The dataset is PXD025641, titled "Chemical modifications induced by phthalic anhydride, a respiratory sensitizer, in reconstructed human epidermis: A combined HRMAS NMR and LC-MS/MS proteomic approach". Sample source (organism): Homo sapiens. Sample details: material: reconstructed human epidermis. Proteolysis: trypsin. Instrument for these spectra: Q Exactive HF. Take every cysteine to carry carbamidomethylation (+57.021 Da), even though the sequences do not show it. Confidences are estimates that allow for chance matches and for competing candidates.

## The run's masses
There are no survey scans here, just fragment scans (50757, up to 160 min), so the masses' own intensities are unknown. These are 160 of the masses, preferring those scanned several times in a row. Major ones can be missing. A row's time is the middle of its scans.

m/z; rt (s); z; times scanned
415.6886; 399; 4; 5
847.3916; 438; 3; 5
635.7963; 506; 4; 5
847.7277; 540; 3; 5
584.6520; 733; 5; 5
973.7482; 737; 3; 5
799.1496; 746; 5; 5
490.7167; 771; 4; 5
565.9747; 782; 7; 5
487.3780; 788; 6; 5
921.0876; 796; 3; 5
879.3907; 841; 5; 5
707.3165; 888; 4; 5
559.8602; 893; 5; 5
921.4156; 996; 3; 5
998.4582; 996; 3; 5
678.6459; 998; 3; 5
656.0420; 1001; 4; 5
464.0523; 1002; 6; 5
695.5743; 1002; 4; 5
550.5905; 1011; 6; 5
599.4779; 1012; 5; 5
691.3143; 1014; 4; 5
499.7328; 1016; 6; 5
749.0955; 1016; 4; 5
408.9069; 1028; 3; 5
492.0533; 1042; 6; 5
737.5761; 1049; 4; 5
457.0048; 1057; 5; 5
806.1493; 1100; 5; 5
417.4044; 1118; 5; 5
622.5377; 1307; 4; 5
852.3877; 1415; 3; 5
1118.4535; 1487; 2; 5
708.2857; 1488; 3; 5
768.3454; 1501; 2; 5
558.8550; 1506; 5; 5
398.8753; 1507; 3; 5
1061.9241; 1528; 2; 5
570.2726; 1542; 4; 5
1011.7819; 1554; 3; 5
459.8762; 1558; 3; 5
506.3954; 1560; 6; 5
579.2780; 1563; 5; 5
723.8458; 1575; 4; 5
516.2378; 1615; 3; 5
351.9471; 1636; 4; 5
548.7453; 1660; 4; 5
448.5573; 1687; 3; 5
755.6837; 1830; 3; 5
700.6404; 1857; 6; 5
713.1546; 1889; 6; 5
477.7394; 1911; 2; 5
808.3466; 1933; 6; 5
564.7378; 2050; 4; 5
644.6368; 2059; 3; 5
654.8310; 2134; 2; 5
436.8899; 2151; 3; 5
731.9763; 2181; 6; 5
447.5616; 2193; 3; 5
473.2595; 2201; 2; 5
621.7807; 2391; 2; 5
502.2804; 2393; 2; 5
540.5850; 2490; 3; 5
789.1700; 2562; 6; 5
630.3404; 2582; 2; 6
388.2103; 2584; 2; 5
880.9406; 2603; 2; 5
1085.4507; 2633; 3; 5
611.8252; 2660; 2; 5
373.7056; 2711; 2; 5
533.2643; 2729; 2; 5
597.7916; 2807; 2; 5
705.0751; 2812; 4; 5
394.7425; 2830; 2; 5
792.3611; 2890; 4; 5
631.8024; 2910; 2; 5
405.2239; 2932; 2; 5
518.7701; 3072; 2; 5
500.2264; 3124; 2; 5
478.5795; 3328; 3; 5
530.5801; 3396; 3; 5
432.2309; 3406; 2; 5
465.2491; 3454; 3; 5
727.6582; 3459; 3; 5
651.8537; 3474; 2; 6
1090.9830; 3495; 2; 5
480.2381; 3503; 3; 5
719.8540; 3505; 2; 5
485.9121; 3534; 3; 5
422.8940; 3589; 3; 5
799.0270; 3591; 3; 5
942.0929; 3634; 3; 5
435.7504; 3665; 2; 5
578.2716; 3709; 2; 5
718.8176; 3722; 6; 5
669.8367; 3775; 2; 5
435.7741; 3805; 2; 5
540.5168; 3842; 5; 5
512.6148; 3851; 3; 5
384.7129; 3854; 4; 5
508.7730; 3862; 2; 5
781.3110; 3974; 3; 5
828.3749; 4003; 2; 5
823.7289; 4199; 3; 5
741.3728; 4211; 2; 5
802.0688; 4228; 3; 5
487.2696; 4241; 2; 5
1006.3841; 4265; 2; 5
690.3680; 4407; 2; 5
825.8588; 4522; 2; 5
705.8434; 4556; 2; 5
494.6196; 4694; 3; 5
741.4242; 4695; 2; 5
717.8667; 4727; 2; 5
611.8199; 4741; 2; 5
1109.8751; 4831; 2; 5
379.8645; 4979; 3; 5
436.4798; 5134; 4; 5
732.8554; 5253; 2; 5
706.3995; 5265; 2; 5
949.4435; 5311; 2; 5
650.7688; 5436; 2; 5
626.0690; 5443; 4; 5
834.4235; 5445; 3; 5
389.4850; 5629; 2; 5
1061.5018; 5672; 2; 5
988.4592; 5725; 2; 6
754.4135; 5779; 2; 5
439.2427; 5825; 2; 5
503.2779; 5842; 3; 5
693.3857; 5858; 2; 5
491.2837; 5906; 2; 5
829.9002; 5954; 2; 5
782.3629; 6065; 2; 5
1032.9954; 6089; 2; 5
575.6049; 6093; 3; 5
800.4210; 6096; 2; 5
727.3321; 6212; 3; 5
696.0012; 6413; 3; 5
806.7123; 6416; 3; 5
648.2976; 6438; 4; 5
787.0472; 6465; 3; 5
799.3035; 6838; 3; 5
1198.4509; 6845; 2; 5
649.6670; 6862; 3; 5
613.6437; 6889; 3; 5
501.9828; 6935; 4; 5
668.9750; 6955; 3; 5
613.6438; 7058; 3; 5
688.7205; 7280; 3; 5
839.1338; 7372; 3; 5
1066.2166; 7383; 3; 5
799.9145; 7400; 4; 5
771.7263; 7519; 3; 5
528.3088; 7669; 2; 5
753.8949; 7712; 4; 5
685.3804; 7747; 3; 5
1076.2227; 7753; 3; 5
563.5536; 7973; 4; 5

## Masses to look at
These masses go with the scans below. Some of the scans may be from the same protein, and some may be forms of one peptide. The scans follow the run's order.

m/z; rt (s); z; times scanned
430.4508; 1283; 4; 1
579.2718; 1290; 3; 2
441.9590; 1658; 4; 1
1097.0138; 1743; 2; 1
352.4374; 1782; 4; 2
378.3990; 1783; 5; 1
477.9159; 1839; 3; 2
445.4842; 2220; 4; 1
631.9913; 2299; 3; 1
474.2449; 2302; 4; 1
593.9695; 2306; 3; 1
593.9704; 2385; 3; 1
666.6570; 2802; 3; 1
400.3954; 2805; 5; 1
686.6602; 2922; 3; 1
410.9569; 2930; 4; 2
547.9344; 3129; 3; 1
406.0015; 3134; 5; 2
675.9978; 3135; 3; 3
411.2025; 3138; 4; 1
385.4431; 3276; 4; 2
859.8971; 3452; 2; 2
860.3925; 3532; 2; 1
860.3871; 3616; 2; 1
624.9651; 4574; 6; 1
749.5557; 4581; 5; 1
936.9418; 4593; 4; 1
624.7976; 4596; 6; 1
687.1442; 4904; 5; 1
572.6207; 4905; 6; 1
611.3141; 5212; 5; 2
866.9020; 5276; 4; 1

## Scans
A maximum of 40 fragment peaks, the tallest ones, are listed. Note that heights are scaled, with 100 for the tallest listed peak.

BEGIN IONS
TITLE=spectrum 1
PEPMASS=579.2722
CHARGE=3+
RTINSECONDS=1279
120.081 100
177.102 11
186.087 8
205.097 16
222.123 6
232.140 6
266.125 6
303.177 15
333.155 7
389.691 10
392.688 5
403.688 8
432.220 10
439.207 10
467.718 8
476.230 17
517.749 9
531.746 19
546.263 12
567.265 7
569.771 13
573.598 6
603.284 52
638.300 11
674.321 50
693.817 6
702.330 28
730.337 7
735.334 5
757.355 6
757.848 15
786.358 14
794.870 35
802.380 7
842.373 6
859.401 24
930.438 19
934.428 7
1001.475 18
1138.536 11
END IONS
Leading candidate: FGQGAHHAAGQAGNEAGR (prob. 0.99)
Protein: Suprabasin (SBSN, Q6UWP8)
Peak labels: 232.14 [y2 +GR], 303.18 [y3 +A], 432.22 [y4 +E], 546.26 [y5 +N], 603.28 [y6 +G], 674.32 [y7 +A], 802.38 [y8 +Q], 859.40 [y9 +G], 930.44 [y10 +A], 1001.48 [y11 +A], 1138.54 [y12 +H], 569.77 [y12²⁺], 638.30 [y13²⁺ +H], 702.33 [y15²⁺ +GA], 794.87 [y17²⁺ +GQ], 205.10 [b2 +FG], 333.16 [b3 +Q], 735.33 [b7], 403.69 [b8²⁺ +A], 439.21 [b9²⁺ +A], 934.43 [b10 +G], 467.72 [b10²⁺], 531.75 [b11²⁺ +Q], 567.27 [b12²⁺ +A], 392.69 [y8-H2O²⁺], 842.37 [y9-NH3], 693.82 [y15-NH3²⁺], 757.36 [y16-H2O²⁺], 757.85 [y16-NH3²⁺], 786.36 [y17-NH3²⁺], 177.10 [a2], 573.60 [prec-NH3³⁺], 186.09 [int GQ], 266.13 [int GAH], 120.08 [imm F]

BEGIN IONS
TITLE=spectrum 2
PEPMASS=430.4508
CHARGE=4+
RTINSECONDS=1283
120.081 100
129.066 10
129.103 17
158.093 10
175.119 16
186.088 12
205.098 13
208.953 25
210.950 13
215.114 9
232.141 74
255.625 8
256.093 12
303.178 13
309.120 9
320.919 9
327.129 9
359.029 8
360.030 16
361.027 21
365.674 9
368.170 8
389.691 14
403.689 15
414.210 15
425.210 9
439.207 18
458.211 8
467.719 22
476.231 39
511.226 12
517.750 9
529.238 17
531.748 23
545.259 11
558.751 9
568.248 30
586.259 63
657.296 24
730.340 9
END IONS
Leading candidate: FGQGVDNAAGQAGNEAGR (prob. 0.60); alternatively anything else (prob. 0.40)
Protein: Suprabasin (SBSN, Q6UWP8), if the peptide is right
Peak labels: 175.12 [y1 +R], 232.14 [y2 +G], 303.18 [y3 +A], 205.10 [b2 +FG], 158.09 [y1-NH3], 215.11 [y2-NH3], 414.21 [y4-H2O], 529.24 [y5-NH3], 657.30 [y7-NH3], 586.26 [b6-H2O], 129.07 [int AG], 186.09 [int GQ], 120.08 [imm F]

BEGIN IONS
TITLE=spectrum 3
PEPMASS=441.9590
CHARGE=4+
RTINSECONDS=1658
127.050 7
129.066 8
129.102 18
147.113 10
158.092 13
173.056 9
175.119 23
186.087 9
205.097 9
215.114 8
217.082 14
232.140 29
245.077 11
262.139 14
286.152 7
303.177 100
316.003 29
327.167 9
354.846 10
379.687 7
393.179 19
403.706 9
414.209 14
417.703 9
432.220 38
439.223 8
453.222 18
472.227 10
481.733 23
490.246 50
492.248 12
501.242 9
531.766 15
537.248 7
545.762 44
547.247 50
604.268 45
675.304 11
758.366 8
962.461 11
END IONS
Leading candidate: FGQGVHHAAGQAGN[+0.9840]EAGR (prob. 0.99)
Protein: Suprabasin (SBSN, Q6UWP8)
Peak labels: 175.12 [y1 +R], 232.14 [y2 +G], 303.18 [y3 +A], 432.22 [y4 +E], 547.25 [y5 +N[+0.9840]], 604.27 [y6 +G], 675.30 [y7 +A], 205.10 [b2 +FG], 417.70 [b8²⁺], 453.22 [b9²⁺ +A], 962.46 [b10 +G], 481.73 [b10²⁺], 545.76 [b11²⁺ +Q], 158.09 [y1-NH3], 215.11 [y2-NH3], 286.15 [y3-NH3], 414.21 [y4-H2O], 393.18 [y8-H2O²⁺], 537.25 [b11-NH3²⁺], 129.07 [int AG], 173.06 [int GN[+0.9840]], 186.09 [int GQ], 217.08 [int N[+0.9840]E-CO], 245.08 [int N[+0.9840]E]

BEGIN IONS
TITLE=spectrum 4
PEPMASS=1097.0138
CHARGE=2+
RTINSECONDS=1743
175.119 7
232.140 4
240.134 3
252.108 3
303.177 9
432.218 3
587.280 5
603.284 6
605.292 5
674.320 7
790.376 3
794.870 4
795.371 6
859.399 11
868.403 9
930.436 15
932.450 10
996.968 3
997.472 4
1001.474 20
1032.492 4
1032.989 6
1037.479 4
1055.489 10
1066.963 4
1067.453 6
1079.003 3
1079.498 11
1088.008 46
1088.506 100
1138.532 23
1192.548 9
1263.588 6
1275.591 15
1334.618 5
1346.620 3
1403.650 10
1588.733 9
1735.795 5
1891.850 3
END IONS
Compared with scan 1, this peptide measures about 457.22 Da heavier. Recurring here: scan 1's y4, y6, y7, y9, y10, y11, y12 and y17²⁺. Moved by the same mass: that scan's b3 to 790.38 (b7 here), b7 to 1192.55 (b11 here).
Leading candidate: EAEKFGQGAHHAAGQAGNEAGR (prob. 0.99)
Protein: Suprabasin (SBSN, Q6UWP8)
Peak labels: 175.12 [y1 +R], 232.14 [y2 +G], 303.18 [y3 +A], 432.22 [y4 +E], 603.28 [y6 +GN], 674.32 [y7 +A], 859.40 [y9 +GQ], 930.44 [y10 +A], 1001.47 [y11 +A], 1138.53 [y12 +H], 1275.59 [y13 +H], 1346.62 [y14 +A], 1403.65 [y15 +G], 1588.73 [y17 +GQ], 794.87 [y17²⁺], 1735.80 [y18 +F], 868.40 [y18²⁺], 932.45 [y19²⁺ +K], 996.97 [y20²⁺ +E], 1032.49 [y21²⁺ +A], 605.29 [b5], 790.38 [b7 +GQ], 1055.49 [b10 +GAH], 1192.55 [b11 +H], 1263.59 [b12 +A], 1334.62 [b13 +A], 587.28 [b5-H2O], 1037.48 [b10-H2O], 1088.01 [prec-H2O²⁺], 1088.51 [prec-NH3²⁺], 795.37 [y17²⁺ M+1], 997.47 [y20²⁺ M+1], 1032.99 [y21²⁺ M+1]

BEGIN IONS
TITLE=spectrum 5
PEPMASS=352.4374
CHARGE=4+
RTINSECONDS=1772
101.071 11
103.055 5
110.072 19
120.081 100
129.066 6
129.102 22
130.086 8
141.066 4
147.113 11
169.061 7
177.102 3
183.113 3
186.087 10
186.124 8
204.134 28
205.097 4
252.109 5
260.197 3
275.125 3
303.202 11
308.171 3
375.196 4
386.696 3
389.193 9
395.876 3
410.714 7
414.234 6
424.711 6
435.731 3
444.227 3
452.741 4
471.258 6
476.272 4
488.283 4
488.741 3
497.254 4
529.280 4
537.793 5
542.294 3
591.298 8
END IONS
Leading candidate: FGQGIHHAAGQVGK (prob. 0.99)
Protein: Suprabasin (SBSN, Q6UWP8)
Peak labels: 147.11 [y1 +K], 204.13 [y2 +G], 303.20 [y3 +V], 488.28 [y5 +GQ], 452.74 [y9²⁺], 537.79 [y11²⁺ +GI], 205.10 [b2 +FG], 389.19 [b7²⁺], 424.71 [b8²⁺ +A], 488.74 [b10²⁺ +AG], 129.10 [y1-H2O], 130.09 [y1-NH3], 186.12 [y2-H2O], 414.23 [y4-NH3], 471.26 [y5-NH3], 542.29 [y6-NH3], 444.23 [y9-NH3²⁺], 529.28 [y11-NH3²⁺], 177.10 [a2], 129.07 [int AG], 186.09 [int GQ], 275.13 [int HH], 308.17 [int GIH], 101.07 [imm Q], 110.07 [imm H], 120.08 [imm F]

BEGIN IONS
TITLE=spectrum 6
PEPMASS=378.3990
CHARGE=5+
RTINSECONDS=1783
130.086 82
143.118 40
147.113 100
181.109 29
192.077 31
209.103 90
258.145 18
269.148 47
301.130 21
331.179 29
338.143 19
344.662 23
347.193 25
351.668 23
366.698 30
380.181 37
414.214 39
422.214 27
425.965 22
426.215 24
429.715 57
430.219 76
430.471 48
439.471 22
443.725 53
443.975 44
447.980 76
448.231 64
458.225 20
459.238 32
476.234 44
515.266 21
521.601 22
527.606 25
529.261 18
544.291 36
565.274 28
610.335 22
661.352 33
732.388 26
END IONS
Leading candidate: VAHEINHGIGQAGKEAEK (prob. 0.99)
Protein: Suprabasin (SBSN, Q6UWP8)
Peak labels: 147.11 [y1 +K], 347.19 [y3 +AE], 476.23 [y4 +E], 661.35 [y6 +GK], 331.18 [y6²⁺], 732.39 [y7 +A], 366.70 [y7²⁺], 459.24 [y9²⁺ +GQ], 544.29 [y11²⁺ +GI], 527.61 [y15³⁺], 429.72 [b8²⁺], 130.09 [y1-NH3], 258.15 [y2-H2O], 458.23 [y4-H2O], 422.21 [y8-NH3²⁺], 143.12 [a2], 181.11 [int AH-CO], 209.10 [int AH]

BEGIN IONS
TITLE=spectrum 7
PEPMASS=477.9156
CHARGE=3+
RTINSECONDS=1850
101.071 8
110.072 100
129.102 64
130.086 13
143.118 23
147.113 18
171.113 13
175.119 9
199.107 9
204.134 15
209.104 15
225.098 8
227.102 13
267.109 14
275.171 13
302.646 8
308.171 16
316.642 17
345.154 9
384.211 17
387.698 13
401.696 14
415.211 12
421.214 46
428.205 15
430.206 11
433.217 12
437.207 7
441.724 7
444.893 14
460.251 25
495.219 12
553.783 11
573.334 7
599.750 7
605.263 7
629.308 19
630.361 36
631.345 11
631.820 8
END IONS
Leading candidate: VAHEIN[+0.9840]HGIGQAGK (prob. 0.98)
Protein: Suprabasin (SBSN, Q6UWP8)
Peak labels: 147.11 [y1 +K], 204.13 [y2 +G], 275.17 [y3 +A], 460.25 [y5 +GQ], 573.33 [y6 +I], 630.36 [y7 +G], 384.21 [y8²⁺ +H], 441.72 [y9²⁺ +N[+0.9840]], 421.21 [y12³⁺ +HEI], 444.89 [y13³⁺ +A], 171.11 [b2 +VA], 308.17 [b3 +H], 401.70 [b7²⁺], 430.21 [b8²⁺ +G], 129.10 [y1-H2O], 130.09 [y1-NH3], 553.78 [y11-H2O²⁺], 143.12 [a2], 209.10 [int AH], 267.11 [int HE], 495.22 [int HEIN[+0.9840]], 101.07 [imm Q], 110.07 [imm H]

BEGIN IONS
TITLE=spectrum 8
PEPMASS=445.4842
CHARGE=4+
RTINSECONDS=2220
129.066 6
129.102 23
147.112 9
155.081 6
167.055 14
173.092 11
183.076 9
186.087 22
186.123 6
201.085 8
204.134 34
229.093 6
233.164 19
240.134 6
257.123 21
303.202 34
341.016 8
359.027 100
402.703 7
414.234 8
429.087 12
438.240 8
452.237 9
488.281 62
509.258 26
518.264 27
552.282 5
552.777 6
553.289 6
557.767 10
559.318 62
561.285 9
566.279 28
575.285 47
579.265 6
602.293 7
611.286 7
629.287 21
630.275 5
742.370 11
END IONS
Leading candidate: EAEKLGHGVNNAAGQVGK (prob. 0.90)
Protein: Suprabasin (SBSN, Q6UWP8)
Peak labels: 147.11 [y1 +K], 204.13 [y2 +G], 303.20 [y3 +V], 488.28 [y5 +GQ], 559.32 [y6 +A], 201.09 [b2 +EA], 518.26 [b10²⁺], 575.29 [b11²⁺ +N], 129.10 [y1-H2O], 186.12 [y2-H2O], 414.23 [y4-NH3], 183.08 [b2-H2O], 402.70 [b8-H2O²⁺], 452.24 [b9-H2O²⁺], 509.26 [b10-H2O²⁺], 566.28 [b11-H2O²⁺], 602.29 [b12-NH3²⁺], 173.09 [a2], 129.07 [int AG], 186.09 [int NA], 229.09 [int NN], 257.12 [int NAA]

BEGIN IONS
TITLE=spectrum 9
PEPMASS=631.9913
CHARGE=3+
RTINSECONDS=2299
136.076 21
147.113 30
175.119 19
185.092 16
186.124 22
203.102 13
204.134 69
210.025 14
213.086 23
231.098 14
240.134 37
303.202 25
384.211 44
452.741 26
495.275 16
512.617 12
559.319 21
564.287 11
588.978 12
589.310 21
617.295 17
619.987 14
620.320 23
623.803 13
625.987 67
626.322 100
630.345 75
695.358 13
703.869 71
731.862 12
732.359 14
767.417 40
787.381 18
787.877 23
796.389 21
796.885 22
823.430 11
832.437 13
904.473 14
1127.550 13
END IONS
Against scan 5, the neutral mass is about 487.23 Da heavier. Shared peaks include scan 5's y1, y2, y3 and y9²⁺. Shifted by that mass, divided by the ion's charge: that scan's b10²⁺ to 732.36 (b14²⁺ here).
Leading candidate: ETEKFGQGIHHAAGQVGK (prob. 0.99)
Protein: Suprabasin (SBSN, Q6UWP8)
Peak labels: 147.11 [y1 +K], 204.13 [y2 +G], 303.20 [y3 +V], 559.32 [y6 +AGQ], 767.42 [y8 +HA], 384.21 [y8²⁺], 904.47 [y9 +H], 452.74 [y9²⁺], 703.87 [y14²⁺], 832.44 [y16²⁺ +EK], 588.98 [y17³⁺ +T], 231.10 [b2 +ET], 1127.55 [b10], 732.36 [b14²⁺], 796.39 [b15²⁺ +Q], 186.12 [y2-H2O], 695.36 [y14-NH3²⁺], 823.43 [y16-H2O²⁺], 213.09 [b2-H2O], 617.30 [b5-H2O], 623.80 [b11-H2O²⁺], 787.38 [b15-H2O²⁺], 787.88 [b15-NH3²⁺], 203.10 [a2], 625.99 [prec-H2O³⁺], 626.32 [prec-NH3³⁺], 589.31 [y17³⁺ M+1], 796.89 [b15²⁺ M+1]

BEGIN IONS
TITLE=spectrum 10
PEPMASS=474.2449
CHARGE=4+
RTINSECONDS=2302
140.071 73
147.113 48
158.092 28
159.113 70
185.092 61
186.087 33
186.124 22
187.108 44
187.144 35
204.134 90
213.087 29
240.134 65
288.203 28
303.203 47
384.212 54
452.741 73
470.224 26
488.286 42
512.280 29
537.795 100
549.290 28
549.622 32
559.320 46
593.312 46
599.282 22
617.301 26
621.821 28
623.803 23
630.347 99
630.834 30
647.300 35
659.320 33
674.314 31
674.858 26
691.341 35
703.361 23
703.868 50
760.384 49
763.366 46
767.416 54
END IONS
Same neutral mass as scan 9, at another charge and at about the same time. Recurring here: scan 9's y1, y2, y3, y6, y8, y8²⁺, y9²⁺ and y14²⁺.
Leading candidate: ETEKFGQGIHHAAGQVGK (prob. 0.99)
Protein: Suprabasin (SBSN, Q6UWP8)
Peak labels: 147.11 [y1 +K], 204.13 [y2 +G], 303.20 [y3 +V], 488.29 [y5 +GQ], 559.32 [y6 +A], 767.42 [y8 +HA], 384.21 [y8²⁺], 452.74 [y9²⁺ +H], 537.80 [y11²⁺ +GI], 703.87 [y14²⁺ +FGQ], 512.28 [y15³⁺ +K], 186.12 [y2-H2O], 187.11 [y2-NH3], 593.31 [y12-NH3²⁺], 621.82 [y13-NH3²⁺], 213.09 [b2-H2O], 470.22 [b4-H2O], 674.31 [b6-H2O], 623.80 [b11-H2O²⁺], 659.32 [b12-H2O²⁺], 158.09 [int GQ-CO], 186.09 [int GQ]

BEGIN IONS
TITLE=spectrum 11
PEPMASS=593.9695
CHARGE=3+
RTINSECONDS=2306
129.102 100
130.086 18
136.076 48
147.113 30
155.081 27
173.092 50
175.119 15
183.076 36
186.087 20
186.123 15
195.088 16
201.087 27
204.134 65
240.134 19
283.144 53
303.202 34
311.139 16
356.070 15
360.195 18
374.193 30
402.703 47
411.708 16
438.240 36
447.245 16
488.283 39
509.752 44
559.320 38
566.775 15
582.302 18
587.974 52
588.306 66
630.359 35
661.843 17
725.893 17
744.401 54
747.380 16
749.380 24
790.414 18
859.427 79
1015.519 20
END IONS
Relative to scan 8, this peptide measures about 0.98 Da heavier. Recurring here: scan 8's b2, y1, y2, y3, y5 and y6.
Leading candidate: EAEKLGHGVN[+0.9840]NAAGQVGK (prob. 0.98)
Protein: Suprabasin (SBSN, Q6UWP8)
Peak labels: 147.11 [y1 +K], 204.13 [y2 +G], 303.20 [y3 +V], 488.28 [y5 +GQ], 559.32 [y6 +A], 630.36 [y7 +A], 744.40 [y8 +N], 859.43 [y9 +N[+0.9840]], 1015.52 [y11 +GV], 661.84 [y14²⁺ +LGH], 725.89 [y15²⁺ +K], 790.41 [y16²⁺ +E], 201.09 [b2 +EA], 411.71 [b8²⁺], 129.10 [y1-H2O], 130.09 [y1-NH3], 186.12 [y2-H2O], 183.08 [b2-H2O], 747.38 [b7-H2O], 374.19 [b7-H2O²⁺], 402.70 [b8-H2O²⁺], 509.75 [b10-H2O²⁺], 566.78 [b11-H2O²⁺], 173.09 [a2], 587.97 [prec-H2O³⁺], 186.09 [int NA], 195.09 [int GH], 588.31 [prec-H2O³⁺ M+1]

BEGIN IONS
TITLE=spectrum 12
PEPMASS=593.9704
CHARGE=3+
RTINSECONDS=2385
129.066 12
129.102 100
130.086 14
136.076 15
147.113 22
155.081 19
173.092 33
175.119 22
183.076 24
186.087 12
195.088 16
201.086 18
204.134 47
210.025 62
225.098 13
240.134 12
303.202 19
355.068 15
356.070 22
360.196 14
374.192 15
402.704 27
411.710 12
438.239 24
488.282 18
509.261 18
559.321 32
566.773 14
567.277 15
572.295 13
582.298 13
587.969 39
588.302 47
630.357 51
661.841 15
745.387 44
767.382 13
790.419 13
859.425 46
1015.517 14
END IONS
The same precursor as scan 11. A modification may sit on another residue here, which would move the fragments between the two sites. The peaks in common include that scan's y3, y5, y6, y7, y9, y11, y14²⁺ and y16²⁺.
Leading candidate: EAEKLGHGVNN[+0.9840]AAGQVGK (prob. 0.95)
Protein: Suprabasin (SBSN, Q6UWP8)
Peak labels: 147.11 [y1 +K], 204.13 [y2 +G], 303.20 [y3 +V], 488.28 [y5 +GQ], 559.32 [y6 +A], 630.36 [y7 +A], 745.39 [y8 +N[+0.9840]], 859.43 [y9 +N], 1015.52 [y11 +GV], 661.84 [y14²⁺ +LGH], 790.42 [y16²⁺ +EK], 201.09 [b2 +EA], 411.71 [b8²⁺], 129.10 [y1-H2O], 130.09 [y1-NH3], 183.08 [b2-H2O], 374.19 [b7-H2O²⁺], 402.70 [b8-H2O²⁺], 509.26 [b10-H2O²⁺], 566.77 [b11-H2O²⁺], 173.09 [a2], 587.97 [prec-H2O³⁺], 588.30 [prec-NH3³⁺], 129.07 [int AG], 186.09 [int GQ], 195.09 [int GH], 567.28 [b11-H2O²⁺ M+1]

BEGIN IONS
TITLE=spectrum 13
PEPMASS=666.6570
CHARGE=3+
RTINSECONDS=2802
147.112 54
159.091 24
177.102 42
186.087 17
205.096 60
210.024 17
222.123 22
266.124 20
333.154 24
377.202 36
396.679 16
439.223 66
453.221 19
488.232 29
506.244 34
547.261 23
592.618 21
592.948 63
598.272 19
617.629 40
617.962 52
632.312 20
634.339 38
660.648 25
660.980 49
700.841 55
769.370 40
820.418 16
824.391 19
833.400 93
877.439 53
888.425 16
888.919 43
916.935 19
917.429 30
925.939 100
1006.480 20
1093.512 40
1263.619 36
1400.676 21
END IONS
Leading candidate: FGQGAHHGLSEGWKETEK (prob. 0.99)
Protein: Suprabasin (SBSN, Q6UWP8)
Peak labels: 147.11 [y1 +K], 377.20 [y3 +TE], 506.24 [y4 +E], 634.34 [y5 +K], 820.42 [y6 +W], 877.44 [y7 +G], 439.22 [y7²⁺], 1006.48 [y8 +E], 1093.51 [y9 +S], 547.26 [y9²⁺], 1263.62 [y11 +GL], 632.31 [y11²⁺], 1400.68 [y12 +H], 700.84 [y12²⁺], 769.37 [y13²⁺ +H], 833.40 [y15²⁺ +GA], 925.94 [y17²⁺ +GQ], 617.63 [y17³⁺], 205.10 [b2 +FG], 333.15 [b3 +Q], 598.27 [b6 +GAH], 396.68 [b8²⁺ +HG], 453.22 [b9²⁺ +L], 488.23 [y4-H2O], 824.39 [y15-H2O²⁺], 888.92 [y16-NH3²⁺], 916.94 [y17-H2O²⁺], 177.10 [a2], 660.65 [prec-H2O³⁺], 660.98 [prec-NH3³⁺], 186.09 [int GQ], 266.12 [int GAH], 159.09 [imm W], 617.96 [y17³⁺ M+1], 917.43 [y17-H2O²⁺ M+1]

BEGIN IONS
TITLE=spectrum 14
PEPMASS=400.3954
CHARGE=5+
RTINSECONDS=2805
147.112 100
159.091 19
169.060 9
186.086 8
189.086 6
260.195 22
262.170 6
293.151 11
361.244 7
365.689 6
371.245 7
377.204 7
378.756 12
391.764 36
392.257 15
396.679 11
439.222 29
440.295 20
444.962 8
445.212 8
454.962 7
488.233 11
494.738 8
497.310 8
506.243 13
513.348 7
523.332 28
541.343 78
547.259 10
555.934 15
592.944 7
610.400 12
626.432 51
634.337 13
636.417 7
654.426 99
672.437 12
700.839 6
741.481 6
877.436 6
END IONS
The same neutral mass as scan 13, in a different charge state and at about the same time. Shared peaks include scan 13's y1, y3, y4, y5, y7, y7²⁺, y9²⁺ and y12²⁺.
Leading candidate: FGQGAHHGLSEGWKETEK (prob. 0.99)
Protein: Suprabasin (SBSN, Q6UWP8)
Peak labels: 147.11 [y1 +K], 377.20 [y3 +TE], 506.24 [y4 +E], 634.34 [y5 +K], 877.44 [y7 +GW], 439.22 [y7²⁺], 293.15 [y7³⁺], 547.26 [y9²⁺ +SE], 700.84 [y12²⁺ +HGL], 555.93 [y15³⁺ +GAH], 396.68 [b8²⁺], 488.23 [y4-H2O], 494.74 [y8-H2O²⁺], 159.09 [imm W]

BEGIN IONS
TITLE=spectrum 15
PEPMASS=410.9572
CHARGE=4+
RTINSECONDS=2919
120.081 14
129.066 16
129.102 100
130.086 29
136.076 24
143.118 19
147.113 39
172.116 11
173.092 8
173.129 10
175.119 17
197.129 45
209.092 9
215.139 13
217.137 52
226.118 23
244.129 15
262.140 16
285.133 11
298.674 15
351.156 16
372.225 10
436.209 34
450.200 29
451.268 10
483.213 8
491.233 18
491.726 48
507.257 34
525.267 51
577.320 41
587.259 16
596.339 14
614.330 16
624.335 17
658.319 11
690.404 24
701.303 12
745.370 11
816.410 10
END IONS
Leading candidate: ELDKGVQGLNHGMDK (prob. 0.90)
Protein: Suprabasin (SBSN, Q6UWP8)
Peak labels: 147.11 [y1 +K], 262.14 [y2 +D], 450.20 [y4 +GM], 587.26 [y5 +H], 701.30 [y6 +N], 351.16 [y6²⁺], 436.21 [y8²⁺ +GL], 129.10 [y1-H2O], 130.09 [y1-NH3], 244.13 [y2-H2O], 491.23 [y9-H2O²⁺], 491.73 [y9-NH3²⁺], 525.27 [b5-H2O], 624.34 [b6-H2O], 215.14 [a2]
Another precursor seems to contribute: AEQPHQHAMYYLR (4+), giving 175.12 [y1], 451.27 [y3], 614.33 [y4], 745.37 [y5], 816.41 [y6]

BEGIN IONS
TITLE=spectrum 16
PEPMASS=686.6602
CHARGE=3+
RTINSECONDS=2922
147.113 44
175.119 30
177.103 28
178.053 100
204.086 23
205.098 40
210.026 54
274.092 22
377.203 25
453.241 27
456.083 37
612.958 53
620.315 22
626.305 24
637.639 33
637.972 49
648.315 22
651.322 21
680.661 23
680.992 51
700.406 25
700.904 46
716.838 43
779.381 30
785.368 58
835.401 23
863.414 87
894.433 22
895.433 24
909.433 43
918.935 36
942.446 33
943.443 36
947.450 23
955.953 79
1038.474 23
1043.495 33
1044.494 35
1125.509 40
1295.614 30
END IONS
Leading candidate: FGQGVHHGLSEGW[+31.9898]KETEK (prob. 0.85); alternatively anything else (prob. 0.15)
Protein: Suprabasin (SBSN, Q6UWP8)
Peak labels: 147.11 [y1 +K], 377.20 [y3 +TE], 909.43 [y7], 1038.47 [y8 +E], 1125.51 [y9 +S], 1295.61 [y11 +GL], 648.32 [y11²⁺], 716.84 [y12²⁺ +H], 785.37 [y13²⁺ +H], 863.41 [y15²⁺ +GV], 955.95 [y17²⁺ +GQ], 637.64 [y17³⁺], 205.10 [b2 +FG], 626.31 [b6], 918.94 [y16-NH3²⁺], 947.45 [y17-NH3²⁺], 177.10 [a2], 680.66 [prec-H2O³⁺], 680.99 [prec-NH3³⁺], 637.97 [y17³⁺ M+1]

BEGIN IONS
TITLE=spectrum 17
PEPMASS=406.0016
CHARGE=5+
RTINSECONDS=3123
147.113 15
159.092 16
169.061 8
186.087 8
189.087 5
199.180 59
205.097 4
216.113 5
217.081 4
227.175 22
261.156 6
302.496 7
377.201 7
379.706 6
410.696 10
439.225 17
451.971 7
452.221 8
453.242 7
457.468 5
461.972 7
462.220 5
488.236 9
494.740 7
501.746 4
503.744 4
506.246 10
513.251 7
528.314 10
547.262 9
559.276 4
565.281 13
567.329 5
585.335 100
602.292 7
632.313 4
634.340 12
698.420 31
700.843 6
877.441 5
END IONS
Relative to scan 16, the neutral mass is about 31.99 Da lighter. Shared peaks include that scan's b2, y1 and y3. Moved by the same mass, divided by the ion's charge: that scan's y7 to 877.44, y11²⁺ to 632.31, y12²⁺ to 700.84.
Leading candidate: FGQGVHHGLSEGWKETEK (prob. 0.99)
Protein: Suprabasin (SBSN, Q6UWP8)
Peak labels: 147.11 [y1 +K], 377.20 [y3 +TE], 506.25 [y4 +E], 634.34 [y5 +K], 877.44 [y7 +GW], 439.23 [y7²⁺], 503.74 [y8²⁺ +E], 547.26 [y9²⁺ +S], 632.31 [y11²⁺ +GL], 700.84 [y12²⁺ +H], 513.25 [y13³⁺ +H], 565.28 [y15³⁺ +GV], 205.10 [b2 +FG], 410.70 [b8²⁺], 488.24 [y4-H2O], 494.74 [y8-H2O²⁺], 501.75 [b10-H2O²⁺], 159.09 [imm W]

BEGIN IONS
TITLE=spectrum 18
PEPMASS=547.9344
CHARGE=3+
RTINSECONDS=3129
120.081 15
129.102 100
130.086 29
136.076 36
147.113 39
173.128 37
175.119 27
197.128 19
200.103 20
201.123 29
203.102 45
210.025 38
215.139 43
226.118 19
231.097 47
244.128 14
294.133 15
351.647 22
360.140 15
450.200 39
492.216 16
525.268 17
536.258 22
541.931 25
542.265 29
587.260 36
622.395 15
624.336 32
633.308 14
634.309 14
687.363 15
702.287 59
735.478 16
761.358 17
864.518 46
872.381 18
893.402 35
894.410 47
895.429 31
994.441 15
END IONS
Relative to scan 15, this peptide measures about 0.98 Da heavier. The peaks in common include that scan's y1, y4 and y5. Shifted by that mass, divided by the ion's charge: that scan's y6 to 702.29, y6²⁺ to 351.65.
Leading candidate: ELDKGVQGLN[+0.9840]HGMDK (prob. 0.90)
Protein: Suprabasin (SBSN, Q6UWP8)
Peak labels: 147.11 [y1 +K], 450.20 [y4 +GMD], 587.26 [y5 +H], 294.13 [y5²⁺], 702.29 [y6 +N[+0.9840]], 351.65 [y6²⁺], 129.10 [y1-H2O], 130.09 [y1-NH3], 244.13 [y2-H2O], 492.22 [y9-NH3²⁺], 634.31 [y12-NH3²⁺], 525.27 [b5-H2O], 624.34 [b6-H2O], 215.14 [a2], 541.93 [prec-H2O³⁺], 542.27 [prec-H2O³⁺ M+1]

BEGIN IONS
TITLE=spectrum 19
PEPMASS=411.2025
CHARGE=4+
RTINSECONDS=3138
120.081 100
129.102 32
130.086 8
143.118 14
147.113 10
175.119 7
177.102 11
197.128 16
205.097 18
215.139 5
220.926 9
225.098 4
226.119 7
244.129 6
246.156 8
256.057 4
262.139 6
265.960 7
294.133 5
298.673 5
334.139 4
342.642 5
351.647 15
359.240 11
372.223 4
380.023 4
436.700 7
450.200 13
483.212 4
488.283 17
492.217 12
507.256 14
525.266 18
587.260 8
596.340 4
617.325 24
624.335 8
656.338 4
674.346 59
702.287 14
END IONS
The same neutral mass as scan 18, at another charge and at about the same time. The peaks in common include that scan's y1, y4, y5, y5²⁺, y6 and y6²⁺.
Leading candidate: ELDKGVQGLN[+0.9840]HGMDK (prob. 0.90)
Protein: Suprabasin (SBSN, Q6UWP8)
Peak labels: 147.11 [y1 +K], 262.14 [y2 +D], 450.20 [y4 +GM], 587.26 [y5 +H], 294.13 [y5²⁺], 702.29 [y6 +N[+0.9840]], 351.65 [y6²⁺], 436.70 [y8²⁺ +GL], 129.10 [y1-H2O], 130.09 [y1-NH3], 244.13 [y2-H2O], 342.64 [y6-H2O²⁺], 492.22 [y9-NH3²⁺], 525.27 [b5-H2O], 624.34 [b6-H2O], 215.14 [a2]

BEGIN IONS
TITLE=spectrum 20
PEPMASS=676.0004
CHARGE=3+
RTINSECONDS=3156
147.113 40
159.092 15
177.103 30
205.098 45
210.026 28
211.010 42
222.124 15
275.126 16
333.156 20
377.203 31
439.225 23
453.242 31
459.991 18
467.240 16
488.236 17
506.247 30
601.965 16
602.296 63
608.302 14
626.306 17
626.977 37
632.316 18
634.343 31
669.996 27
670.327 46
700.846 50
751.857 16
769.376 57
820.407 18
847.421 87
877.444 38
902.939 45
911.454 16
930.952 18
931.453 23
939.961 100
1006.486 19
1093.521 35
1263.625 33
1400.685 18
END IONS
The same neutral mass as scan 17, in a different charge state. Shared peaks include scan 17's y1, y3, y4, y5, y7, y7²⁺, y11²⁺ and y12²⁺.
Leading candidate: FGQGVHHGLSEGWKETEK (prob. 0.99)
Protein: Suprabasin (SBSN, Q6UWP8)
Peak labels: 147.11 [y1 +K], 377.20 [y3 +TE], 506.25 [y4 +E], 634.34 [y5 +K], 877.44 [y7 +GW], 439.23 [y7²⁺], 1006.49 [y8 +E], 1093.52 [y9 +S], 1263.63 [y11 +GL], 632.32 [y11²⁺], 1400.69 [y12 +H], 700.85 [y12²⁺], 769.38 [y13²⁺ +H], 847.42 [y15²⁺ +GV], 911.45 [y16²⁺ +Q], 939.96 [y17²⁺ +G], 626.98 [y17³⁺], 205.10 [b2 +FG], 333.16 [b3 +Q], 626.31 [b6 +GVH], 467.24 [b9²⁺ +HGL], 488.24 [y4-H2O], 902.94 [y16-NH3²⁺], 930.95 [y17-H2O²⁺], 608.30 [b6-H2O], 177.10 [a2], 670.00 [prec-H2O³⁺], 670.33 [prec-NH3³⁺], 275.13 [int HH], 159.09 [imm W], 931.45 [y17-H2O²⁺ M+1]

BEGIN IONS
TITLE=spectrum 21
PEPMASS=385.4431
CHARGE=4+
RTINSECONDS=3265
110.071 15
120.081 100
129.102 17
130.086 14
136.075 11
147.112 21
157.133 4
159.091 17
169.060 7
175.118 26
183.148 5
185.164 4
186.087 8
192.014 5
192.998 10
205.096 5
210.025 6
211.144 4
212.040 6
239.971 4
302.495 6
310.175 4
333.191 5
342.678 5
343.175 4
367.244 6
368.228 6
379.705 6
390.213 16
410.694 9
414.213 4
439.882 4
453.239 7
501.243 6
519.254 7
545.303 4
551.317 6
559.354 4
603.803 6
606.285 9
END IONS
Against scan 17, this peptide measures about 487.23 Da lighter. Shared peaks include that scan's b2, b8²⁺ and y1. Moved by the same mass: scan 17's y7 to 390.21 (y3 here).
Leading candidate: FGQGVHHGLSEGWK (prob. 0.99)
Protein: Suprabasin (SBSN, Q6UWP8)
Peak labels: 147.11 [y1 +K], 333.19 [y2 +W], 390.21 [y3 +G], 519.25 [y4 +E], 606.29 [y5 +S], 603.80 [y11²⁺], 205.10 [b2 +FG], 410.69 [b8²⁺], 129.10 [y1-H2O], 130.09 [y1-NH3], 501.24 [y4-H2O], 186.09 [int GQ], 110.07 [imm H], 120.08 [imm F], 159.09 [imm W]

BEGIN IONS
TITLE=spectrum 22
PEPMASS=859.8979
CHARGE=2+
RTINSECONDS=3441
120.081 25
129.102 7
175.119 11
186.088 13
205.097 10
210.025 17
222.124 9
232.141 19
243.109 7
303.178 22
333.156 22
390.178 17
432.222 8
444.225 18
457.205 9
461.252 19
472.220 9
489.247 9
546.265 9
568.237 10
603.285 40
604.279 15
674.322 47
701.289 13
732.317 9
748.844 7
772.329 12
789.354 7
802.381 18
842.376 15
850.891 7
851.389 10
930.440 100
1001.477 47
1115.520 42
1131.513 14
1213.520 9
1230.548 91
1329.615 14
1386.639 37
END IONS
Leading candidate: FGQGVDNAAGQAGNEAGR (prob. 0.99)
Protein: Suprabasin (SBSN, Q6UWP8)
Peak labels: 175.12 [y1 +R], 232.14 [y2 +G], 303.18 [y3 +A], 432.22 [y4 +E], 546.27 [y5 +N], 603.29 [y6 +G], 674.32 [y7 +A], 802.38 [y8 +Q], 930.44 [y10 +AG], 1001.48 [y11 +A], 1115.52 [y12 +N], 1230.55 [y13 +D], 1329.62 [y14 +V], 1386.64 [y15 +G], 205.10 [b2 +FG], 333.16 [b3 +Q], 390.18 [b4 +G], 489.25 [b5 +V], 604.28 [b6 +D], 789.35 [b8 +NA], 1213.52 [y13-NH3], 748.84 [y16-H2O²⁺], 472.22 [b5-NH3], 701.29 [b7-NH3], 772.33 [b8-NH3], 842.38 [b9-H2O], 461.25 [a5], 850.89 [prec-H2O²⁺], 851.39 [prec-NH3²⁺], 186.09 [int GQ], 243.11 [int GQG], 120.08 [imm F]

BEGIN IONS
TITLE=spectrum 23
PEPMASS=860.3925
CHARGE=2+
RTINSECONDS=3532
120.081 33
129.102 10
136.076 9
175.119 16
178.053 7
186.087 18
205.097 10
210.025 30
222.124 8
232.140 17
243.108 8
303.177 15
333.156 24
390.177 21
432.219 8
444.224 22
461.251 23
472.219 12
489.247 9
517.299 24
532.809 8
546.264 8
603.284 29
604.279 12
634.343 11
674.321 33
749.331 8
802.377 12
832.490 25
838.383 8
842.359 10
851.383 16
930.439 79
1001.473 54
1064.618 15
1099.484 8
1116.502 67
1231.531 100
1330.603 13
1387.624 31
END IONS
Against scan 22, this peptide measures about 0.99 Da heavier. The peaks in common include scan 22's y3, y4, y5, y6, y7, y8, y10 and y11. Shifted by that mass: scan 22's y12 to 1116.50, y13 to 1231.53, y14 to 1330.60, y15 to 1387.62.
Leading candidate: FGQGVDN[+0.9840]AAGQAGNEAGR (prob. 0.99)
Protein: Suprabasin (SBSN, Q6UWP8)
Peak labels: 175.12 [y1 +R], 232.14 [y2 +G], 303.18 [y3 +A], 432.22 [y4 +E], 546.26 [y5 +N], 603.28 [y6 +G], 674.32 [y7 +A], 802.38 [y8 +Q], 930.44 [y10 +AG], 1001.47 [y11 +A], 1116.50 [y12 +N[+0.9840]], 1231.53 [y13 +D], 1330.60 [y14 +V], 1387.62 [y15 +G], 205.10 [b2 +FG], 333.16 [b3 +Q], 390.18 [b4 +G], 489.25 [b5 +V], 749.33 [y16-H2O²⁺], 472.22 [b5-NH3], 1099.48 [b12-H2O], 461.25 [a5], 851.38 [prec-H2O²⁺], 186.09 [int GQ], 243.11 [int GQG], 120.08 [imm F]

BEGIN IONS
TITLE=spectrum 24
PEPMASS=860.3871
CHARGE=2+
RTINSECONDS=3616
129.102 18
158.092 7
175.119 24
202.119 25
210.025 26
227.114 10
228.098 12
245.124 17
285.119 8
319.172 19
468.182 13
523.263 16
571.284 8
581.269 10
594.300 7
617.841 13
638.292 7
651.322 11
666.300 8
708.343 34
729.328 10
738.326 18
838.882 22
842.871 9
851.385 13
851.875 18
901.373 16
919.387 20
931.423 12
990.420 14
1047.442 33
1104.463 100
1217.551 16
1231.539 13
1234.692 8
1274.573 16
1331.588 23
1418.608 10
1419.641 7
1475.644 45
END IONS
Leading candidate: FGQGVDNAAGQAGN[+0.9840]EAGR (prob. 0.45); alternatively FGQGVDNAAGQ[+0.9840]AGNEAGR (prob. 0.10); alternatively anything else (prob. 0.45)
Protein: Suprabasin (SBSN, Q6UWP8), if the peptide is right
Peak labels for the first candidate: 175.12 [y1 +R], 931.42 [y10], 1231.54 [y13 +DNA], 158.09 [y1-NH3], 851.39 [prec-H2O²⁺], 851.88 [prec-NH3²⁺]

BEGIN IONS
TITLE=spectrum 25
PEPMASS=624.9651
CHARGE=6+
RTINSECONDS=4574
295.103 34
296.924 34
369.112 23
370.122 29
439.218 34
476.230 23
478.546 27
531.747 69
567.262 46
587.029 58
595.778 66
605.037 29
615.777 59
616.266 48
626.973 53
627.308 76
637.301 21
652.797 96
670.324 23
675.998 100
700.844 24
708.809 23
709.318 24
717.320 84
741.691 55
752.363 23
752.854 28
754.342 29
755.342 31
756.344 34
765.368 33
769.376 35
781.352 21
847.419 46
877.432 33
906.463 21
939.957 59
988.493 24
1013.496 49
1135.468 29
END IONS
Leading candidate: FGQGAHHAAGQAGNEAGRFGQGVHHGLSEGWKETEK isolated at M+2 (prob. 0.80); alternatively FGQGAHHAAGQAGNEAGRFGQ[+0.9840]GVHHGLSEGWKETEK isolated at M+1 (prob. 0.10)
Protein: Suprabasin (SBSN, Q6UWP8)
Peak labels for the first candidate: 877.43 [y7], 439.22 [y7²⁺], 700.84 [y12²⁺], 769.38 [y13²⁺ +H], 847.42 [y15²⁺ +GV], 939.96 [y17²⁺ +GQ], 626.97 [y17³⁺], 1013.50 [y18²⁺ +F], 676.00 [y18³⁺], 531.75 [b11²⁺], 567.26 [b12²⁺ +A], 595.78 [b13²⁺ +G], 652.80 [b14²⁺ +N], 717.32 [b15²⁺ +E], 478.55 [b15³⁺], 781.35 [b17²⁺ +AG], 988.49 [y8-H2O], 708.81 [b15-NH3²⁺], 627.31 [y17³⁺ M+1]

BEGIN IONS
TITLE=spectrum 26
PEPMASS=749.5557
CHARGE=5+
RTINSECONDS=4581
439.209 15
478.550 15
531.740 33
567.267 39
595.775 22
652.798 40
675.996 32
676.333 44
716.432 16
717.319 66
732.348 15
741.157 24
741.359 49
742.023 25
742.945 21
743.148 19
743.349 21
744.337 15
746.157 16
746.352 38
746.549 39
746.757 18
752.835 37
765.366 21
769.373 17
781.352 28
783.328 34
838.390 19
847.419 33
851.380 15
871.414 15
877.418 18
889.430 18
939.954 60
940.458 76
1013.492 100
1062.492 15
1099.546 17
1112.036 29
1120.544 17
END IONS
Leading candidate: FGQGAHHAAGQAGNEAGR[+0.9840]FGQGVHHGLSEGWKETEK (prob. 0.40); alternatively anything else (prob. 0.60)
Protein: Suprabasin (SBSN, Q6UWP8), if the peptide is right
Peak labels: 769.37 [y13²⁺], 847.42 [y15²⁺ +GV], 939.95 [y17²⁺ +GQ], 1013.49 [y18²⁺ +F], 676.00 [y18³⁺], 1120.54 [y20²⁺ +GR[+0.9840]], 877.42 [b9], 439.21 [b9²⁺], 1062.49 [b11 +GQ], 531.74 [b11²⁺], 567.27 [b12²⁺ +A], 595.78 [b13²⁺ +G], 652.80 [b14²⁺ +N], 717.32 [b15²⁺ +E], 478.55 [b15³⁺], 752.84 [b16²⁺ +A], 781.35 [b17²⁺ +G], 1112.04 [y20-NH3²⁺], 851.38 [b18-NH3²⁺], 746.16 [prec-NH3⁵⁺], 676.33 [y18³⁺ M+1], 746.35 [prec-NH3⁵⁺ M+1], 746.55 [prec-NH3⁵⁺ M+2], 746.76 [prec-NH3⁵⁺ M+3], 940.46 [y17²⁺ M+1]

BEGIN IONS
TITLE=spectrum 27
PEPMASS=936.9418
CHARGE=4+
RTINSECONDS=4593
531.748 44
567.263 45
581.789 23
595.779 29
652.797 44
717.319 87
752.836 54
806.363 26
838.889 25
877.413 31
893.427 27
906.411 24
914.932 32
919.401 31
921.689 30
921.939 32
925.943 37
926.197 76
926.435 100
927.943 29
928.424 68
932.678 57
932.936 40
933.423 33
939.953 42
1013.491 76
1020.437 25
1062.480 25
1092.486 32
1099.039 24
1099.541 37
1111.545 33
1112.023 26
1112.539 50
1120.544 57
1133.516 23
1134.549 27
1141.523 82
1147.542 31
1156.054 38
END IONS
Leading candidate: FGQGAHHAAGQAGNEAGRFGQ[+0.9840]GVHHGLSEGWKETEK isolated at M+1 (prob. 0.70); alternatively FGQGAHHAAGQAGNEAGRFGQGVHHGLSEGWKETEK isolated at M+2 (prob. 0.20); alternatively anything else (prob. 0.10)
Protein: Suprabasin (SBSN, Q6UWP8)
Peak labels for the first candidate: 1120.54 [y20²⁺], 1156.05 [y21²⁺ +A], 806.36 [b8], 877.41 [b9 +A], 1062.48 [b11 +GQ], 531.75 [b11²⁺], 1133.52 [b12 +A], 567.26 [b12²⁺], 595.78 [b13²⁺ +G], 652.80 [b14²⁺ +N], 717.32 [b15²⁺ +E], 752.84 [b16²⁺ +A], 932.94 [b19²⁺ +GRF], 838.89 [y15-NH3²⁺], 1111.55 [y20-H2O²⁺], 1112.02 [y20-NH3²⁺], 1147.54 [y21-NH3²⁺]

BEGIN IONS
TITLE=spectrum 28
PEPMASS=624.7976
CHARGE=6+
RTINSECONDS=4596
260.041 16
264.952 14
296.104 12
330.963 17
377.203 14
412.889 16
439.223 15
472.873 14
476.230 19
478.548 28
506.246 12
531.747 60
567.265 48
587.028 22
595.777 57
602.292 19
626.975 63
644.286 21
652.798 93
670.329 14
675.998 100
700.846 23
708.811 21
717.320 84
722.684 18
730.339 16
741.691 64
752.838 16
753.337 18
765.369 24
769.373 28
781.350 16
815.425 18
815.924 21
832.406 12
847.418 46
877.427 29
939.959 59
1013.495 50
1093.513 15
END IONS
Leading candidate: FGQGAHHAAGQAGNEAGRFGQGVHHGLSEGWKETEK isolated at M+1 (prob. 0.75); alternatively FGQGAHHAAGQAGNEAGRFGQ[+0.9840]GVHHGLSEGWKETEK (prob. 0.15)
Protein: Suprabasin (SBSN, Q6UWP8)
Peak labels for the first candidate: 377.20 [y3 +TEK], 506.25 [y4 +E], 439.22 [y7²⁺ +GWK], 1093.51 [y9 +SE], 700.85 [y12²⁺ +HGL], 769.37 [y13²⁺ +H], 847.42 [y15²⁺ +GV], 939.96 [y17²⁺ +GQ], 626.98 [y17³⁺], 1013.50 [y18²⁺ +F], 676.00 [y18³⁺], 531.75 [b11²⁺], 567.27 [b12²⁺ +A], 595.78 [b13²⁺ +G], 652.80 [b14²⁺ +N], 717.32 [b15²⁺ +E], 478.55 [b15³⁺], 752.84 [b16²⁺ +A], 781.35 [b17²⁺ +G], 644.29 [b14-NH3²⁺], 708.81 [b15-NH3²⁺], 753.34 [b16²⁺ M+1]

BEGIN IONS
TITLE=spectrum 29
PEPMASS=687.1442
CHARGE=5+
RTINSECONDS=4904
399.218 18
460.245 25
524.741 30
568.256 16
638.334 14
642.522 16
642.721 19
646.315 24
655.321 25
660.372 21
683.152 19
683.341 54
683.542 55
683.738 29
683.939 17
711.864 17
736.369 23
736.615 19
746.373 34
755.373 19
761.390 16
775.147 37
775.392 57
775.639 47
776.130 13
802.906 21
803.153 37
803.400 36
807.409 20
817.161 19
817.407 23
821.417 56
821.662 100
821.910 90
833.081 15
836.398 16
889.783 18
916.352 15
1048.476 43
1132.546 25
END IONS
Leading candidate: FGQGVHHGLSEGWKETEKFGQGVHHTAGQVGK isolated at M+2 (prob. 0.60); alternatively anything else (prob. 0.40)
Protein: Suprabasin (SBSN, Q6UWP8), if the peptide is right
Peak labels: 660.37 [y7], 399.22 [y8²⁺ +H], 638.33 [y13²⁺], 711.86 [y14²⁺ +F], 833.08 [y23³⁺], 889.78 [y25³⁺ +GL], 683.34 [prec-NH3⁵⁺], 683.54 [prec-NH3⁵⁺ M+1], 683.74 [prec-NH3⁵⁺ M+2], 683.94 [prec-NH3⁵⁺ M+3]

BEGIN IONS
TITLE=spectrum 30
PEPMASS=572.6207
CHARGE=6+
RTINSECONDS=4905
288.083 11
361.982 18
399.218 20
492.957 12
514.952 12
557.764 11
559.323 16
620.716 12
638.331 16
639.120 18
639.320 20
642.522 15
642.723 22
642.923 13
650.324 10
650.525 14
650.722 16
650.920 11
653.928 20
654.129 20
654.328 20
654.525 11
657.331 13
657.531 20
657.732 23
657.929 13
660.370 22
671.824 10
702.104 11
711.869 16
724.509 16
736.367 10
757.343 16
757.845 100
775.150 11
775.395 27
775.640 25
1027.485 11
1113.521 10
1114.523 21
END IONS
Leading candidate: FGQGVHHGLSEGWKETEKFGQGVHHTAGQVGK isolated at M+1 (prob. 0.60); alternatively anything else (prob. 0.40)
Protein: Suprabasin (SBSN, Q6UWP8), if the peptide is right
Peak labels: 559.32 [y6], 660.37 [y7 +T], 399.22 [y8²⁺ +H], 638.33 [y13²⁺], 711.87 [y14²⁺ +F]

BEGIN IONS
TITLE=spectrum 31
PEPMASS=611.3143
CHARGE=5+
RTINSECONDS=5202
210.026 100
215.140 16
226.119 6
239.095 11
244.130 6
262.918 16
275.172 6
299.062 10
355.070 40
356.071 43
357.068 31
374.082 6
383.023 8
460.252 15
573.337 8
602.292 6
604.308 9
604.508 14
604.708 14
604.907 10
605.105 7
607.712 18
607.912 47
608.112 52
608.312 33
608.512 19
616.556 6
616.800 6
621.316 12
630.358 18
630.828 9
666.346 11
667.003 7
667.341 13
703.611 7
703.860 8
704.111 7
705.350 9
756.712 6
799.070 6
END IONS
Compared with scan 7, the neutral mass is about 1620.81 Da heavier. Shared peaks include scan 7's y3, y5, y6 and y7.
Leading candidate: ELDKGVQGLNHGMDKVAHEINHGIGQAGK (prob. 0.90)
Protein: Suprabasin (SBSN, Q6UWP8)
Peak labels: 275.17 [y3 +AGK], 460.25 [y5 +GQ], 573.34 [y6 +I], 630.36 [y7 +G], 630.83 [y12²⁺], 666.35 [y13²⁺ +A], 621.32 [y18³⁺], 667.00 [y19³⁺ +H], 215.14 [a2], 607.71 [prec-H2O⁵⁺], 607.91 [prec-NH3⁵⁺], 608.11 [prec-NH3⁵⁺ M+1], 608.31 [prec-NH3⁵⁺ M+2], 608.51 [prec-NH3⁵⁺ M+3], 667.34 [y19³⁺ M+1]

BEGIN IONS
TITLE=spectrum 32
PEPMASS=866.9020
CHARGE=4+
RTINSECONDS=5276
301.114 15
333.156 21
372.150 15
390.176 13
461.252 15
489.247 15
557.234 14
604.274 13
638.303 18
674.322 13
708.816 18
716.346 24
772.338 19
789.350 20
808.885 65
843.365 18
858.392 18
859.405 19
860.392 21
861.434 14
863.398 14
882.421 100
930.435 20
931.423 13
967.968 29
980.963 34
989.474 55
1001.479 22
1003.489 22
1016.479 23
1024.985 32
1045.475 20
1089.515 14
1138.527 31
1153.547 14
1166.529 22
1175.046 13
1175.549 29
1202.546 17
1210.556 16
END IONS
Compared with scan 23, the neutral mass is about 1744.81 Da heavier. The peaks in common include that scan's b3, b4, b5, y7, y10 and y11.
Leading candidate: FGQGVDNAAGQAGNEAGR[+0.9840]FGQGVHHAAGQAGNEAGR (prob. 0.90)
Protein: Suprabasin (SBSN, Q6UWP8)
Peak labels: 674.32 [y7], 859.41 [y9 +GQ], 930.44 [y10 +A], 1001.48 [y11 +A], 1138.53 [y12 +H], 638.30 [y13²⁺ +H], 716.35 [y15²⁺ +GV], 808.89 [y17²⁺ +GQ], 882.42 [y18²⁺ +F], 989.47 [y20²⁺ +GR[+0.9840]], 1024.99 [y21²⁺ +A], 1089.52 [y22²⁺ +E], 1175.05 [y24²⁺ +GN], 1210.56 [y25²⁺ +A], 333.16 [b3 +FGQ], 390.18 [b4 +G], 489.25 [b5 +V], 604.27 [b6 +D], 789.35 [b8 +NA], 860.39 [b9 +A], 1045.48 [b11 +GQ], 980.96 [y20-NH3²⁺], 1016.48 [y21-NH3²⁺], 1166.53 [y24-NH3²⁺], 843.37 [b9-NH3], 461.25 [a5], 301.11 [int DNA], 372.15 [int DNAA], 1175.55 [y24²⁺ M+1]

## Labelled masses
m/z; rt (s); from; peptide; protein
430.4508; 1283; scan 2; FGQGVDNAAGQAGNEAGR (uncertain); SBSN, if the peptide is right
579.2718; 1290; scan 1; FGQGAHHAAGQAGNEAGR; SBSN
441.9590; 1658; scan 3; FGQGVHHAAGQAGN[+0.9840]EAGR; SBSN
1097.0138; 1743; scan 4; EAEKFGQGAHHAAGQAGNEAGR; SBSN
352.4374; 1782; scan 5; FGQGIHHAAGQVGK; SBSN
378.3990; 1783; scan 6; VAHEINHGIGQAGKEAEK; SBSN
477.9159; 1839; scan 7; VAHEIN[+0.9840]HGIGQAGK; SBSN
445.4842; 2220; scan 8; EAEKLGHGVNNAAGQVGK; SBSN
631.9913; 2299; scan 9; ETEKFGQGIHHAAGQVGK; SBSN
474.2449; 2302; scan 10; ETEKFGQGIHHAAGQVGK; SBSN
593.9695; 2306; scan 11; EAEKLGHGVN[+0.9840]NAAGQVGK; SBSN
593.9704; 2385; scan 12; EAEKLGHGVNN[+0.9840]AAGQVGK; SBSN
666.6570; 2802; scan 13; FGQGAHHGLSEGWKETEK; SBSN
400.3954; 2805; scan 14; FGQGAHHGLSEGWKETEK; SBSN
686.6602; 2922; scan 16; FGQGVHHGLSEGW[+31.9898]KETEK; SBSN
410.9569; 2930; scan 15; ELDKGVQGLNHGMDK; SBSN
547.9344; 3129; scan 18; ELDKGVQGLN[+0.9840]HGMDK; SBSN
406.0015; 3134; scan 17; FGQGVHHGLSEGWKETEK; SBSN
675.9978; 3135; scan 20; FGQGVHHGLSEGWKETEK; SBSN
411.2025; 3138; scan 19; ELDKGVQGLN[+0.9840]HGMDK; SBSN
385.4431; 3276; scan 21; FGQGVHHGLSEGWK; SBSN
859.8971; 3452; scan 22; FGQGVDNAAGQAGNEAGR; SBSN
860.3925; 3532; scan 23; FGQGVDN[+0.9840]AAGQAGNEAGR; SBSN
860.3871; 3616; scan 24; FGQGVDNAAGQAGN[+0.9840]EAGR (only a guess); SBSN, if the peptide is right
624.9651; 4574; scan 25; FGQGAHHAAGQAGNEAGRFGQGVHHGLSEGWKETEK isolated at M+2 (uncertain); SBSN
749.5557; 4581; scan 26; FGQGAHHAAGQAGNEAGR[+0.9840]FGQGVHHGLSEGWKETEK (only a guess); SBSN, if the peptide is right
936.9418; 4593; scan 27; FGQGAHHAAGQAGNEAGRFGQ[+0.9840]GVHHGLSEGWKETEK isolated at M+1 (uncertain); SBSN
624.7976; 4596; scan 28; FGQGAHHAAGQAGNEAGRFGQGVHHGLSEGWKETEK isolated at M+1 (uncertain); SBSN
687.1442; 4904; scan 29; FGQGVHHGLSEGWKETEKFGQGVHHTAGQVGK isolated at M+2 (uncertain); SBSN, if the peptide is right
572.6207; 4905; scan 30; FGQGVHHGLSEGWKETEKFGQGVHHTAGQVGK isolated at M+1 (uncertain); SBSN, if the peptide is right
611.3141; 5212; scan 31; ELDKGVQGLNHGMDKVAHEINHGIGQAGK; SBSN
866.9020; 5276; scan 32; FGQGVDNAAGQAGNEAGR[+0.9840]FGQGVHHAAGQAGNEAGR; SBSN

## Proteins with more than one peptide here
- Scans 1, 3, 4, 5, 6, 7, 8, 9, 10, 11, 12, 13, 14, 15, 16, 17, 18, 19, 20, 21, 22, 23, 25, 27, 28, 31 and 32: 16 peptides of Suprabasin (SBSN, Q6UWP8). These scans cover residues 82-128, 152-187 and 206-277 of its 590 residues. Scans 2, 24, 26, 29 and 30 may belong here too.